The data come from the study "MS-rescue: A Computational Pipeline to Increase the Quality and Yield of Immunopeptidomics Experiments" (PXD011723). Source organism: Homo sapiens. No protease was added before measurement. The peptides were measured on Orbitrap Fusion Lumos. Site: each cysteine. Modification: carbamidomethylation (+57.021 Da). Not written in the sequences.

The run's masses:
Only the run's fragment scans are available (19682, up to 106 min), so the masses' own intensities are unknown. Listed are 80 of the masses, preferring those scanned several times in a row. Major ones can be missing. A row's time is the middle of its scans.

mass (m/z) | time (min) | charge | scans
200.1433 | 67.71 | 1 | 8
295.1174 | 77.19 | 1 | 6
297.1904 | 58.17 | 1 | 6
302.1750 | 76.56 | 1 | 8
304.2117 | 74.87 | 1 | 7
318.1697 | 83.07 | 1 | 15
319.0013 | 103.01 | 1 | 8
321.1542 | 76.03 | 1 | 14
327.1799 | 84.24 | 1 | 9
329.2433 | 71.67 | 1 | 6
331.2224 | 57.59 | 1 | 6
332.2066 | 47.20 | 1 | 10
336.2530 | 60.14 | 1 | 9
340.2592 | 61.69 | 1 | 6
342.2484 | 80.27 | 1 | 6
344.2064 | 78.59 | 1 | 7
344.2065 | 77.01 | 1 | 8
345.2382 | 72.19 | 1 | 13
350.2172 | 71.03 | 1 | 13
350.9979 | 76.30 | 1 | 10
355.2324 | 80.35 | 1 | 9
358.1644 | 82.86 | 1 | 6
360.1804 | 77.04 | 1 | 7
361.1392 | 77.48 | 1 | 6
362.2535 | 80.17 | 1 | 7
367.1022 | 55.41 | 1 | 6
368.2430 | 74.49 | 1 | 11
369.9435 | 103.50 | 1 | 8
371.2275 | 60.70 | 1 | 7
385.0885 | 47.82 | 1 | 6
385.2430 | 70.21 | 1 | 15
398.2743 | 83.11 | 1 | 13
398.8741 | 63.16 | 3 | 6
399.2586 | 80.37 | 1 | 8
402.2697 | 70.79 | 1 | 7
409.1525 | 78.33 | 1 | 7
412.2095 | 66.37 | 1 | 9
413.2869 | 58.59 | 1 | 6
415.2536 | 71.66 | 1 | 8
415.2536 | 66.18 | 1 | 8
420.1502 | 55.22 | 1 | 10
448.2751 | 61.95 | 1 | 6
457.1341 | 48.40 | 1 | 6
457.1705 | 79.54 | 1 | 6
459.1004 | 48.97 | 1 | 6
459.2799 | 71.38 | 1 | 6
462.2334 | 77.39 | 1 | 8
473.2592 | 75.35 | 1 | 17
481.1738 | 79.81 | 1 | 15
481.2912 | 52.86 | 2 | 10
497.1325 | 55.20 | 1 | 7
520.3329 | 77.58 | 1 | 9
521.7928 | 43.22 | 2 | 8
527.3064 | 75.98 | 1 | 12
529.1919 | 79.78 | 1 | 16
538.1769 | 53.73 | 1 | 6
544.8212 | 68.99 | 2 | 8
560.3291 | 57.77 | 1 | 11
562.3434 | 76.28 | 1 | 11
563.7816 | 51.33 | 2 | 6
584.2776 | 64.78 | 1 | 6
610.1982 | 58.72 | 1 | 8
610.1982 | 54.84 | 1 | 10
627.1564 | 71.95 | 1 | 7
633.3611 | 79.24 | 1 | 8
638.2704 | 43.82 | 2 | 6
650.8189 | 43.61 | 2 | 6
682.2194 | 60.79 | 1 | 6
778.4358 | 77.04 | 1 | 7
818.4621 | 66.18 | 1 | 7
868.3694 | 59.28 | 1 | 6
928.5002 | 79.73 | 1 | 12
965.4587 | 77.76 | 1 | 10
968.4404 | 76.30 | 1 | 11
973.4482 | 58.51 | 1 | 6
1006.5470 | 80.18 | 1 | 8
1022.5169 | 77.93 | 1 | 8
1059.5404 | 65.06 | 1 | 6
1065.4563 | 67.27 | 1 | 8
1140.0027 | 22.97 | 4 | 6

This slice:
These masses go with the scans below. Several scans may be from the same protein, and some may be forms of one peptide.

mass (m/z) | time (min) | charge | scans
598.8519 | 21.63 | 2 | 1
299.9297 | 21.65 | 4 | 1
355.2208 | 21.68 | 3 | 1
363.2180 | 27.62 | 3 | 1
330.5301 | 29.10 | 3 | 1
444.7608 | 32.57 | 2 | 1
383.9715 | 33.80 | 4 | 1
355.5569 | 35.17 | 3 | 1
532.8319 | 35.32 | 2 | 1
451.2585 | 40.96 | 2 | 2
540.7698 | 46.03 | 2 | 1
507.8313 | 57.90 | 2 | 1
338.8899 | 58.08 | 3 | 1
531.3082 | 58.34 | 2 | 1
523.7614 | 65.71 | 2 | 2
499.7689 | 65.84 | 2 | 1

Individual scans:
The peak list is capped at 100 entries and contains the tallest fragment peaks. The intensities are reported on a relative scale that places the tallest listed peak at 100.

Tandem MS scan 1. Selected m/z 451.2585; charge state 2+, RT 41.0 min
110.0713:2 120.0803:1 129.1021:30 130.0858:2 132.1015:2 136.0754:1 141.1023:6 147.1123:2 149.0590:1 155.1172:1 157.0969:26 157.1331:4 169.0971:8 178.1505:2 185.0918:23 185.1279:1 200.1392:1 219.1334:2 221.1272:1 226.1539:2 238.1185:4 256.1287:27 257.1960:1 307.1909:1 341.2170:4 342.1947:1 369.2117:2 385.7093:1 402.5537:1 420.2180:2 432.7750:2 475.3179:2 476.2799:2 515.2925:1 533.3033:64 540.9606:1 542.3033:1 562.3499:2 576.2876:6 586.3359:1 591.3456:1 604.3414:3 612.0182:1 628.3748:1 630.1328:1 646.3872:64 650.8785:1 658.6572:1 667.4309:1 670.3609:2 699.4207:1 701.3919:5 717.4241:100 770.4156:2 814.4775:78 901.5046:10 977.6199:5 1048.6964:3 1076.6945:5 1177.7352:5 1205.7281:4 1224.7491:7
ID: SPAIGRTSI, 0.99
Peak identities: 132.1015 y1+, 219.1334 y2+, 476.2799 y4+, 533.3033 y5+, 646.3872 y6+, 717.4241 y7+, 814.4775 y8+, 185.0918 b2+, 256.1287 b3+, 369.2117 b4+, 342.1947 b7++, 770.4156 b8+, 385.7093 b8++, 515.2925 y5-H2O+, 628.3748 y6-H2O+, 238.1185 b3-H2O+, 157.0969 a2+, 341.2170 a4+, 901.5046 parent+, 141.1023 PA-CO internal, 157.1331 AI-CO internal, 169.0971 PA internal, 185.1279 AI internal

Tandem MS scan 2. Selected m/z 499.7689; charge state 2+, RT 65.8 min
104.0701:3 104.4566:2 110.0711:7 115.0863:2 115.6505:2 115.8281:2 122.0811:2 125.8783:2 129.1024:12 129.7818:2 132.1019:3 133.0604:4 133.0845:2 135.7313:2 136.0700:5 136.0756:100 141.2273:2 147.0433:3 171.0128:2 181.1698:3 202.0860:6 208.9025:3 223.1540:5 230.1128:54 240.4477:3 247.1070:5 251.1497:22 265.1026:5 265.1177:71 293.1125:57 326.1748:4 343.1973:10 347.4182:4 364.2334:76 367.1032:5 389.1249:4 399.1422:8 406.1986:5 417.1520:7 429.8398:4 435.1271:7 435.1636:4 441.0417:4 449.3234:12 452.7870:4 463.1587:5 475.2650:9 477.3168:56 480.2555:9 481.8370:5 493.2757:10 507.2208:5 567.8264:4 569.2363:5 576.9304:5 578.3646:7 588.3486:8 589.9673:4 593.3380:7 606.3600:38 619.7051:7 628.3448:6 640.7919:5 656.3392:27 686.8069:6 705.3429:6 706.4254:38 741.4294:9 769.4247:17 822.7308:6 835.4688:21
ID: YEILHLPN, 0.99
Peak identities: 133.0604 y1+, 230.1128 y2+, 343.1973 y3+, 480.2555 y4+, 593.3380 y5+, 706.4254 y6+, 835.4688 y7+, 293.1125 b2+, 406.1986 b3+, 656.3392 b5+, 769.4247 b6+, 326.1748 y3-NH3+, 265.1177 a2+, 628.3448 a5+, 741.4294 a6+, 223.1540 LH-CO internal, 251.1497 LH internal, 364.2334 ILH internal, 477.3168 ILHL internal, 493.2757 EILH internal, 110.0711 imm. H, 136.0756 imm. Y

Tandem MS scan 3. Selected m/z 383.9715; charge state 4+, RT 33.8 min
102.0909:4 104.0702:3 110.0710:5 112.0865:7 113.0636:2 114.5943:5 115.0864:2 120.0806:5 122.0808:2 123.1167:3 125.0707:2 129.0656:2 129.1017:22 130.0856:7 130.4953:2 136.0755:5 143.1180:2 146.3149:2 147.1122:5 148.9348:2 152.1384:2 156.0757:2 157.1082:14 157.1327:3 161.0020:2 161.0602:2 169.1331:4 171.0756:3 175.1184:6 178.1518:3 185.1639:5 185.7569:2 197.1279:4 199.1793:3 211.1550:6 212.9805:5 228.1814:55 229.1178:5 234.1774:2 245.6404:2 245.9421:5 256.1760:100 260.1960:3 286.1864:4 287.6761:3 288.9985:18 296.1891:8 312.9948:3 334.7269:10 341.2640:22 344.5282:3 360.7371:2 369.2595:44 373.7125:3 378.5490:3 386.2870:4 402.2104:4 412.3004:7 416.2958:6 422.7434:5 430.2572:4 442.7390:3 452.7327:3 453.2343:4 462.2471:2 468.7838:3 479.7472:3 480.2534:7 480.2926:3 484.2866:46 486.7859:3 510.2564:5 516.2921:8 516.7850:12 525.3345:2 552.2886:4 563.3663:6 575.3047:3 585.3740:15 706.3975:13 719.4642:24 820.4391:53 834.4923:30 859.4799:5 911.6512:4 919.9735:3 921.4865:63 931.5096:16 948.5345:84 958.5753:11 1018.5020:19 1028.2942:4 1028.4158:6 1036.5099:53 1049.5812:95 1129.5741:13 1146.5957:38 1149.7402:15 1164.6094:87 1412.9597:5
ID: RVLDTNDRFLRK, 0.99
Peak identities: 147.1122 y1+, 416.2958 y3+, 563.3663 y4+, 719.4642 y5+, 834.4923 y6+, 948.5345 y7+, 1049.5812 y8+, 1164.6094 y9+, 256.1760 b2+, 369.2595 b3+, 484.2866 b4+, 129.1017 y1-H2O+, 130.0856 y1-NH3+, 286.1864 y2-NH3+, 931.5096 y7-NH3+, 516.2921 y8-H2O++, 516.7850 y8-NH3++, 1146.5957 y9-H2O+, 120.0806 b2-NH3++, 228.1814 a2+, 341.2640 a3+, 229.1178 LD internal, 112.0865 imm. R-NH3

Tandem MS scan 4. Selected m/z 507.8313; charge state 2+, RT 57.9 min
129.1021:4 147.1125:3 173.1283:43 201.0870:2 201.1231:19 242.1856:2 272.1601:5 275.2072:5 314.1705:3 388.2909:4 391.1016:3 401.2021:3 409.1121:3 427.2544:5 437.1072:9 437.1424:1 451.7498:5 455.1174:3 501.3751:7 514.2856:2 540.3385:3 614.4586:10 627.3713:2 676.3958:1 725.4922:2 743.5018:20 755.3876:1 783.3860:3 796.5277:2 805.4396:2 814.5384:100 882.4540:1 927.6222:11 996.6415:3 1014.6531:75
ID: SLAEILLKK, 0.99
Peak identities: 147.1125 y1+, 275.2072 y2+, 388.2909 y3+, 501.3751 y4+, 614.4586 y5+, 743.5018 y6+, 814.5384 y7+, 927.6222 y8+, 201.1231 b2+, 272.1601 b3+, 401.2021 b4+, 514.2856 b5+, 627.3713 b6+, 129.1021 y1-H2O+, 725.4922 y6-H2O+, 796.5277 y7-H2O+, 173.1283 a2+, 1014.6531 parent+, 201.0870 AE internal, 242.1856 LK internal, 314.1705 LAE internal, 427.2544 LAEI internal

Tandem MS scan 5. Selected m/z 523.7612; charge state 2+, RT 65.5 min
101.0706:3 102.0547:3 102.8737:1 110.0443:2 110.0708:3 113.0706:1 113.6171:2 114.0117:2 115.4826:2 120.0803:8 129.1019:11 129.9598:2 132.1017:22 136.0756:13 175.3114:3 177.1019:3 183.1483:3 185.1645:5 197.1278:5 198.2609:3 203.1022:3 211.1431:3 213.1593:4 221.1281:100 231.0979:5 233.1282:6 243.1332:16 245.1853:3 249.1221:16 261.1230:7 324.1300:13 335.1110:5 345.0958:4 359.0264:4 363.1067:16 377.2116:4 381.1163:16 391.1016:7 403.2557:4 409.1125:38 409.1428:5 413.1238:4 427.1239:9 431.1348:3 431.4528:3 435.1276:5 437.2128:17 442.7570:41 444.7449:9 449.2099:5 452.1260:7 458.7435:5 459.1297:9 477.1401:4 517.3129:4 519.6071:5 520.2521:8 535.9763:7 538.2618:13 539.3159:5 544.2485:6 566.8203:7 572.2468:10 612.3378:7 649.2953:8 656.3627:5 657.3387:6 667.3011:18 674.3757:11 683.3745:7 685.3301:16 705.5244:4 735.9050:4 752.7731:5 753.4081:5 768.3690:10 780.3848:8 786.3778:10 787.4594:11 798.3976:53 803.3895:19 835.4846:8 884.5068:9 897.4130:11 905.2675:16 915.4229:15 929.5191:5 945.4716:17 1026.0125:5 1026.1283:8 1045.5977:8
ID: TFDAHLTEL, 0.99
Peak identities: 132.1017 y1+, 612.3378 y5+, 683.3745 y6+, 798.3976 y7+, 945.4716 y8+, 249.1221 b2+, 572.2468 b5+, 685.3301 b6+, 786.3778 b7+, 915.4229 b8+, 243.1332 y2-H2O+, 780.3848 y7-H2O+, 768.3690 b7-H2O+, 897.4130 b8-H2O+, 449.2099 b8-H2O++, 221.1281 a2+, 544.2485 a5+, 657.3387 a6+, 324.1300 DAH internal, 437.2128 DAHL internal, 102.0547 imm. E, 110.0708 imm. H, 120.0803 imm. F

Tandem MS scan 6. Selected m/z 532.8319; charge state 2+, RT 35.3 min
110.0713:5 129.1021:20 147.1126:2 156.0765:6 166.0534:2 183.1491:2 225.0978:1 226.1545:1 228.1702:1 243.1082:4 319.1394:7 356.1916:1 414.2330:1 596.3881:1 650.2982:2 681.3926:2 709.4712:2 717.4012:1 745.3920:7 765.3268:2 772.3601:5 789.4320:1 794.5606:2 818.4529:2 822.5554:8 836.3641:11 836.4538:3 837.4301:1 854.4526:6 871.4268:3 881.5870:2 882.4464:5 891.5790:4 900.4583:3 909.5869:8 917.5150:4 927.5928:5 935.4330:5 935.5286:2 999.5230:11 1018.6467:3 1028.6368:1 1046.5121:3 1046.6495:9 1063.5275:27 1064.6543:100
ID: RTLPKILSH, 0.90
Peak identities: 156.0765 y1+, 243.1082 y2+, 356.1916 y3+, 596.3881 b5+, 709.4712 b6+, 822.5554 b7+, 909.5869 b8+, 225.0978 y2-H2O+, 891.5790 b8-H2O+, 794.5606 a7+, 881.5870 a8+, 1064.6543 parent+, 110.0713 imm. H
Likely also present: KVADM[Oxidation]ALHY, charge 2, m/z 532.27; its peaks: 228.1702 b2+, 319.1394 y2+, 414.2330 b4+, 650.2982 y5+, 745.3920 b7+, 765.3268 y6+, 836.3641 y7+, 882.4464 b8+, 935.4330 y8+

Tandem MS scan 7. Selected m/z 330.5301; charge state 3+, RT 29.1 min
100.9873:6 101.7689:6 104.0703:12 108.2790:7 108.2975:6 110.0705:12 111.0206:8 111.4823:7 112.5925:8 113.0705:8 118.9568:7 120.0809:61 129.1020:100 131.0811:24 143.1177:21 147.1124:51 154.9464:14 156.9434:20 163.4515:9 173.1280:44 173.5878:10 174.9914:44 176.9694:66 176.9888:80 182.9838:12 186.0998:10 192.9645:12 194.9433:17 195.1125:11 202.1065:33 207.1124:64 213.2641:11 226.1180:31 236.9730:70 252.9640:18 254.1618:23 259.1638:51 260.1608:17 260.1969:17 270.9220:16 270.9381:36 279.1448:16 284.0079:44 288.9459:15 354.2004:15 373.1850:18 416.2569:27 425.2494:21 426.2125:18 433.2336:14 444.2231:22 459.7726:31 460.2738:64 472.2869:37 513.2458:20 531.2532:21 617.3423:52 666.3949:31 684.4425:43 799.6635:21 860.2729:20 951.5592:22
ID: no reliable match

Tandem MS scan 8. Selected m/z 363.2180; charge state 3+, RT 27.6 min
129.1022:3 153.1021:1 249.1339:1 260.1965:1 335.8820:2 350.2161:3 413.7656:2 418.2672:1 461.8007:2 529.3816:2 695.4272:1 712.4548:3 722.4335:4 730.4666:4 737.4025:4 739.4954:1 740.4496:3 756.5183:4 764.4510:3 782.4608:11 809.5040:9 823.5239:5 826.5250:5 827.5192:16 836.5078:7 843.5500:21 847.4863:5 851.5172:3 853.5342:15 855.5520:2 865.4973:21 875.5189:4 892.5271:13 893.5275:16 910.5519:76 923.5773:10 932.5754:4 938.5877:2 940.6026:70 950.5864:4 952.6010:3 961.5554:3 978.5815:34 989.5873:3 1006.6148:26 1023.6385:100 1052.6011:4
ID: M[Oxidation]PSARLRKL, 0.99
Peak identities: 260.1965 y2+, 529.3816 y4+, 756.5183 y6+, 843.5500 y7+, 940.6026 y8+, 739.4954 y6-NH3+, 826.5250 y7-NH3+, 413.7656 y7-NH3++, 923.5773 y8-NH3+, 461.8007 y8-H2O++, 764.4510 b7-CH4SO+

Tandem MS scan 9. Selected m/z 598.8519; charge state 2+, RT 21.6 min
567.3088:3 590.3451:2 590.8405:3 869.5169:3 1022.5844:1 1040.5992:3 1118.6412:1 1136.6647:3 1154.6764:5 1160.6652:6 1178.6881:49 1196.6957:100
ID: IVDERRRPR, 0.90
Peak identities: 869.5169 y6+, 1022.5844 b8+, 590.3451 parent-NH3++, 1196.6957 parent+

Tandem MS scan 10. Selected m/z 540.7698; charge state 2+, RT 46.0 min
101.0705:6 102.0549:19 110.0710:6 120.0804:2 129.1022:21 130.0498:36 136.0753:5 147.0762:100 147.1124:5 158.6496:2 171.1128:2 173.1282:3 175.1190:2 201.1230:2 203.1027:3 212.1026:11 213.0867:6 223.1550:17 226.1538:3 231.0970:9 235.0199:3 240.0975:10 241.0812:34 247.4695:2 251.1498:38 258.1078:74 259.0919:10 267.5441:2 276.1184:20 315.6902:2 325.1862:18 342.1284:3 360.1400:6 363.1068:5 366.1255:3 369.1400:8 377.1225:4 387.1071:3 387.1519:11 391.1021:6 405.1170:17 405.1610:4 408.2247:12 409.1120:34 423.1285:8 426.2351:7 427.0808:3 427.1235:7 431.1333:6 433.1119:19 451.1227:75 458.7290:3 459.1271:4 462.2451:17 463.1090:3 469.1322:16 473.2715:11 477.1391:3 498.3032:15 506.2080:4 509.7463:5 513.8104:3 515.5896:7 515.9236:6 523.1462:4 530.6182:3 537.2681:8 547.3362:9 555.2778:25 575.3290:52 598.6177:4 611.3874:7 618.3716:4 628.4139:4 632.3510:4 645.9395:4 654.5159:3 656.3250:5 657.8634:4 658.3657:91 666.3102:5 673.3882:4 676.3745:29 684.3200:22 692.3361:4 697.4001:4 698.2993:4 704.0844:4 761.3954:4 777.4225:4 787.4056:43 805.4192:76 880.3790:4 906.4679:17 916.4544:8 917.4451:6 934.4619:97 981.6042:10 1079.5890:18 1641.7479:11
ID: HLPNLTEEQ, 0.99
Peak identities: 147.0762 y1+, 276.1184 y2+, 405.1610 y3+, 506.2080 y4+, 251.1498 b2+, 462.2451 b4+, 575.3290 b5+, 676.3745 b6+, 805.4192 b7+, 934.4619 b8+, 130.0498 y1-NH3+, 258.1078 y2-H2O+, 259.0919 y2-NH3+, 387.1519 y3-H2O+, 658.3657 b6-H2O+, 787.4056 b7-H2O+, 916.4544 b8-H2O+, 458.7290 b8-H2O++, 223.1550 a2+, 547.3362 a5+, 777.4225 a7+, 906.4679 a8+, 203.1027 TE-CO internal, 212.1026 PN internal, 213.0867 TE-H2O internal, 231.0970 TE internal, 325.1862 LPN internal, 342.1284 TEE-H2O internal, 360.1400 TEE internal, 426.2351 PNLT internal, 555.2778 PNLTE internal, 684.3200 PNLTEE internal, 101.0705 imm. Q, 102.0549 imm. E, 110.0710 imm. H

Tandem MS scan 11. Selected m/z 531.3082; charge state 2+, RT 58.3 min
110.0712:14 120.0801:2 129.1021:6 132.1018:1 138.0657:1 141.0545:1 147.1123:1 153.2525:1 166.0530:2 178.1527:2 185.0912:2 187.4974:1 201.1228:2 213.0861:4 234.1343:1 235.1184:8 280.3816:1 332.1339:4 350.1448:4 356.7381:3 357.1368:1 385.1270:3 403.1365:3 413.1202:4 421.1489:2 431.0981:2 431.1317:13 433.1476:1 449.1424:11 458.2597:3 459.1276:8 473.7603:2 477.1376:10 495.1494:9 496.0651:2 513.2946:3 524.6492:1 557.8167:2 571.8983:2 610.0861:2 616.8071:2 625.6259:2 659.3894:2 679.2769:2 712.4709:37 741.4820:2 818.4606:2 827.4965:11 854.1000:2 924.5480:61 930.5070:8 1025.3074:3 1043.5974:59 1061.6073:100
ID: HPDPTRLLL, 0.98
Peak identities: 132.1018 y1+, 712.4709 y6+, 356.7381 y6++, 827.4965 y7+, 924.5480 y8+, 235.1184 b2+, 350.1448 b3+, 930.5070 b8+, 332.1339 b3-H2O+, 1061.6073 parent+, 110.0712 imm. H

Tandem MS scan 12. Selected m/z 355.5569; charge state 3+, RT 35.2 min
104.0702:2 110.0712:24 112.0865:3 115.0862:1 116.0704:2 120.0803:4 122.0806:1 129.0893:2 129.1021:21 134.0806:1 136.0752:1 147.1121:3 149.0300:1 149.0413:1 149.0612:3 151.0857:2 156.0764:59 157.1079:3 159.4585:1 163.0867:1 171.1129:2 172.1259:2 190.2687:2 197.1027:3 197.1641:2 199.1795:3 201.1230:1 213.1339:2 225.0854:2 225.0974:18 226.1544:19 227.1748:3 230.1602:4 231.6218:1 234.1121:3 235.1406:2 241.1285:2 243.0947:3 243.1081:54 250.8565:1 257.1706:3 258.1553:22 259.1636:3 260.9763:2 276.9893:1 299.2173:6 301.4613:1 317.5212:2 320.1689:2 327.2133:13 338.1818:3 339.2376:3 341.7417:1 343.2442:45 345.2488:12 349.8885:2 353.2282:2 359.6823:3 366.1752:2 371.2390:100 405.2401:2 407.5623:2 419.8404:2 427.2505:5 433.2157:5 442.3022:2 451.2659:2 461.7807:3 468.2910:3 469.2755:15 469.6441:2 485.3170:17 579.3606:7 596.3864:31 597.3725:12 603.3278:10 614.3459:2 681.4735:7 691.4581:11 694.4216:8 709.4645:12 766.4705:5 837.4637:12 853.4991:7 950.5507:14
The same neutral mass as scan 6, at another charge and at about the same time. Recurring here: scan 6's b5+, b6+, y1+ and y2+.
ID: RTLPKILSH, 0.99
Peak identities: 156.0764 y1+, 243.1081 y2+, 469.2755 y4+, 235.1406 y4++, 597.3725 y5+, 694.4216 y6+, 258.1553 b2+, 371.2390 b3+, 468.2910 b4+, 596.3864 b5+, 709.4645 b6+, 225.0974 y2-H2O+, 338.1818 y3-H2O+, 241.1285 b2-NH3+, 353.2282 b3-H2O+, 451.2659 b4-NH3+, 579.3606 b5-NH3+, 691.4581 b6-H2O+, 230.1602 a2+, 343.2442 a3+, 681.4735 a6+, 199.1795 IL-CO internal, 201.1230 LS internal, 226.1544 PK internal, 227.1748 IL internal, 339.2376 LPK internal, 442.3022 KILS internal, 110.0712 imm. H, 112.0865 imm. R-NH3

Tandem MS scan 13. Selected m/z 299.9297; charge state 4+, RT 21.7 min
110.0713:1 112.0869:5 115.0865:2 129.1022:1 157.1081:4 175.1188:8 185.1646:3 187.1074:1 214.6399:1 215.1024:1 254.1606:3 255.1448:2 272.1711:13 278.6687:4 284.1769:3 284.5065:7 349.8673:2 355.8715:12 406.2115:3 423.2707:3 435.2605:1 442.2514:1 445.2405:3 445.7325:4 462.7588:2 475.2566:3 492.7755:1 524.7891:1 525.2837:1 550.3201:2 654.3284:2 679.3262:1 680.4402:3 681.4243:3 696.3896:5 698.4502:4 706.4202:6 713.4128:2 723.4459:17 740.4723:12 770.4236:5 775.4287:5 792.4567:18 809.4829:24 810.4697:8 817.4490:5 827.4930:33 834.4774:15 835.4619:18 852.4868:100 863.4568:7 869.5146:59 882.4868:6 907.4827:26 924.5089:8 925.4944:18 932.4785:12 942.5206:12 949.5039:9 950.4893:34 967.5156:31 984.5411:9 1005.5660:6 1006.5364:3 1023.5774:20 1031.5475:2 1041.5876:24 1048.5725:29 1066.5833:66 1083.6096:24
ID: IVDERRRPR, 0.99
Peak identities: 175.1188 y1+, 272.1711 y2+, 214.6399 y3++, 740.4723 y5+, 869.5146 y6+, 435.2605 y6++, 984.5411 y7+, 492.7755 y7++, 1083.6096 y8+, 157.1081 y1-H2O+, 254.1606 y2-H2O+, 255.1448 y2-NH3+, 284.1769 y4-NH3++, 723.4459 y5-NH3+, 852.4868 y6-NH3+, 967.5156 y7-NH3+, 1066.5833 y8-NH3+, 185.1646 a2+, 187.1074 VD-CO internal, 215.1024 VD internal, 442.2514 ERR internal, 112.0869 imm. R-NH3

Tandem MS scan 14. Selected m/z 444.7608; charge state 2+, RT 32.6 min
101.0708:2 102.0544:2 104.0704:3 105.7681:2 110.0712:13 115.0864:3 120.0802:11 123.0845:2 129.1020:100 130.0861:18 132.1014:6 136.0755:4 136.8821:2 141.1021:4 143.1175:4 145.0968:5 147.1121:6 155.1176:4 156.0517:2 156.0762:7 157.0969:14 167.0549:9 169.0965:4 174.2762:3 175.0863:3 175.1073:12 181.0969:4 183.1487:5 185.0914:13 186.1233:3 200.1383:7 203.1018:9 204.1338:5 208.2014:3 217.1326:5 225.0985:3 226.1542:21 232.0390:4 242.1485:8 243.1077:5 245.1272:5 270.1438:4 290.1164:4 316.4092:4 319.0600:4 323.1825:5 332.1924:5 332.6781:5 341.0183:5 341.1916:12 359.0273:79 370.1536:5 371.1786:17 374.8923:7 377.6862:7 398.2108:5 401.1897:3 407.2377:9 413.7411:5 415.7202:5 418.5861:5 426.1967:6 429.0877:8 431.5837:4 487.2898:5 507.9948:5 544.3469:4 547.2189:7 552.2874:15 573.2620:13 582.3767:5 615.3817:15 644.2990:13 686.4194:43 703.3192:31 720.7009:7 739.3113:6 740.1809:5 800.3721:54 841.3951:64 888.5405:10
ID: TTAAVLQGK, 0.99
Peak identities: 147.1121 y1+, 204.1338 y2+, 332.1924 y3+, 544.3469 y5+, 615.3817 y6+, 686.4194 y7+, 203.1018 b2+, 129.1020 y1-H2O+, 130.0861 y1-NH3+, 186.1233 y2-H2O+, 185.0914 b2-H2O+, 175.1073 a2+, 101.0708 imm. Q

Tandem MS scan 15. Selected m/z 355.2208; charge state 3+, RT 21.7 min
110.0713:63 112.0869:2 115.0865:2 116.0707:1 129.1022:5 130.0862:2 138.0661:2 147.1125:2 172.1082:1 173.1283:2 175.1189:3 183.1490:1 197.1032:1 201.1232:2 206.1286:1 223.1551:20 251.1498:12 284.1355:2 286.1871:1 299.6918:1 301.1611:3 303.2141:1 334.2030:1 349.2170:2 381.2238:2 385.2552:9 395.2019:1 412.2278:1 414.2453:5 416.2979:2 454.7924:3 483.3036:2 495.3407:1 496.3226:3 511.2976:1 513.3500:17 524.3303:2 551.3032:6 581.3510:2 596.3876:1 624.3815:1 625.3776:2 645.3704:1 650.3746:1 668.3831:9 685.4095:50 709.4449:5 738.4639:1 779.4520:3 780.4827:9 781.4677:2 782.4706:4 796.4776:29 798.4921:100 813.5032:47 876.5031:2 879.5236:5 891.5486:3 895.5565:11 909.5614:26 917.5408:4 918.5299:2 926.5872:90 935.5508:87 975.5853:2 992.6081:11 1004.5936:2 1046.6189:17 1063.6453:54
ID: HLSGRPIRK, 0.99
Peak identities: 147.1125 y1+, 303.2141 y2+, 416.2979 y3+, 513.3500 y4+, 813.5032 y7+, 926.5872 y8+, 251.1498 b2+, 395.2019 b4+, 551.3032 b5+, 381.2238 b7++, 917.5408 b8+, 129.1022 y1-H2O+, 130.0862 y1-NH3+, 286.1871 y2-NH3+, 495.3407 y4-H2O+, 496.3226 y4-NH3+, 709.4449 y6-NH3+, 796.4776 y7-NH3+, 909.5614 y8-NH3+, 454.7924 y8-H2O++, 223.1551 a2+, 349.2170 parent-H2O+++, 1063.6453 parent+, 173.1283 LS-CO internal, 201.1232 LS internal, 301.1611 SGR internal, 414.2453 LSGR internal, 110.0713 imm. H, 112.0869 imm. R-NH3

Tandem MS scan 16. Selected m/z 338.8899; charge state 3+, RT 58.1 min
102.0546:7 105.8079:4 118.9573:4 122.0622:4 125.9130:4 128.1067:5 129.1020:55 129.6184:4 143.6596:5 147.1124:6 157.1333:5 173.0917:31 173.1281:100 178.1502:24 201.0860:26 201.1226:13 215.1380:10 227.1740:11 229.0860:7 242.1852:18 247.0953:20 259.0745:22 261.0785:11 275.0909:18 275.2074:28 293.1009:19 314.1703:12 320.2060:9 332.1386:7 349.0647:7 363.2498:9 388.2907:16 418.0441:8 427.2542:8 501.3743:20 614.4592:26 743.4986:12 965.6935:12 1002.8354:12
The same neutral mass as scan 4, in a different charge state and at about the same time. Recurring here: that scan's b2+, y1+, y2+, y3+, y4+, y5+ and y6+.
ID: SLAEILLKK, 0.99
Peak identities: 147.1124 y1+, 275.2074 y2+, 388.2907 y3+, 501.3743 y4+, 614.4592 y5+, 743.4986 y6+, 201.1226 b2+, 129.1020 y1-H2O+, 363.2498 y6-H2O++, 173.1281 a2+, 314.1703 LAE internal, 427.2542 LAEI internal, 102.0546 imm. E

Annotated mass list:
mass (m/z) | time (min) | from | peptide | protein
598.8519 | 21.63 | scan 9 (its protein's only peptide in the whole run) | IVDERRRPR | RNF4 (rests on one peptide)
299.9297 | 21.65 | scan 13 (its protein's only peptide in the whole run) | IVDERRRPR | RNF4 (rests on one peptide)
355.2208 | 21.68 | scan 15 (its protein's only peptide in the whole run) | HLSGRPIRK | GIGYF1 (rests on one peptide)
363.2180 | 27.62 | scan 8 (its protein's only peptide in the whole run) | M[Oxidation]PSARLRKL | CAPZB (rests on one peptide)
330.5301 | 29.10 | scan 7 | unknown | -
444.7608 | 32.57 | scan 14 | TTAAVLQGK | MACF1
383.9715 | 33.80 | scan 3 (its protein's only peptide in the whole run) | RVLDTNDRFLRK | MTHFD1L (or a close relative) (rests on one peptide)
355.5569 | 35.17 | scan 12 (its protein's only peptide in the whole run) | RTLPKILSH | AGTPBP1 (rests on one peptide)
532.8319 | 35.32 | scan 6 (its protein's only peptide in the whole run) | RTLPKILSH | AGTPBP1 (rests on one peptide)
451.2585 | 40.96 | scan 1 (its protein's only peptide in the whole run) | SPAIGRTSI | CEP295 (rests on one peptide)
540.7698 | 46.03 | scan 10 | HLPNLTEEQ | spa of Staphylococcus aureus, a contaminant
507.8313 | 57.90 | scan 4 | SLAEILLKK | IPO8 (or a close relative)
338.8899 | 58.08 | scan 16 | SLAEILLKK | IPO8 (or a close relative)
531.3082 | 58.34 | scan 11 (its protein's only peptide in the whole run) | HPDPTRLLL | TBL3 (rests on one peptide)
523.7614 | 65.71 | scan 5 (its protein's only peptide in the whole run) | TFDAHLTEL | AHCYL2 (rests on one peptide)
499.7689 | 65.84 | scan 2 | YEILHLPN | spa of Staphylococcus aureus, a contaminant

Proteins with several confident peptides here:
- Scans 2 and 10: 2 peptides of Immunoglobulin G-binding protein A (spa, P38507, Staphylococcus aureus), a common contaminant. These scans cover residues 225-232 and 287-295 of its 508 residues.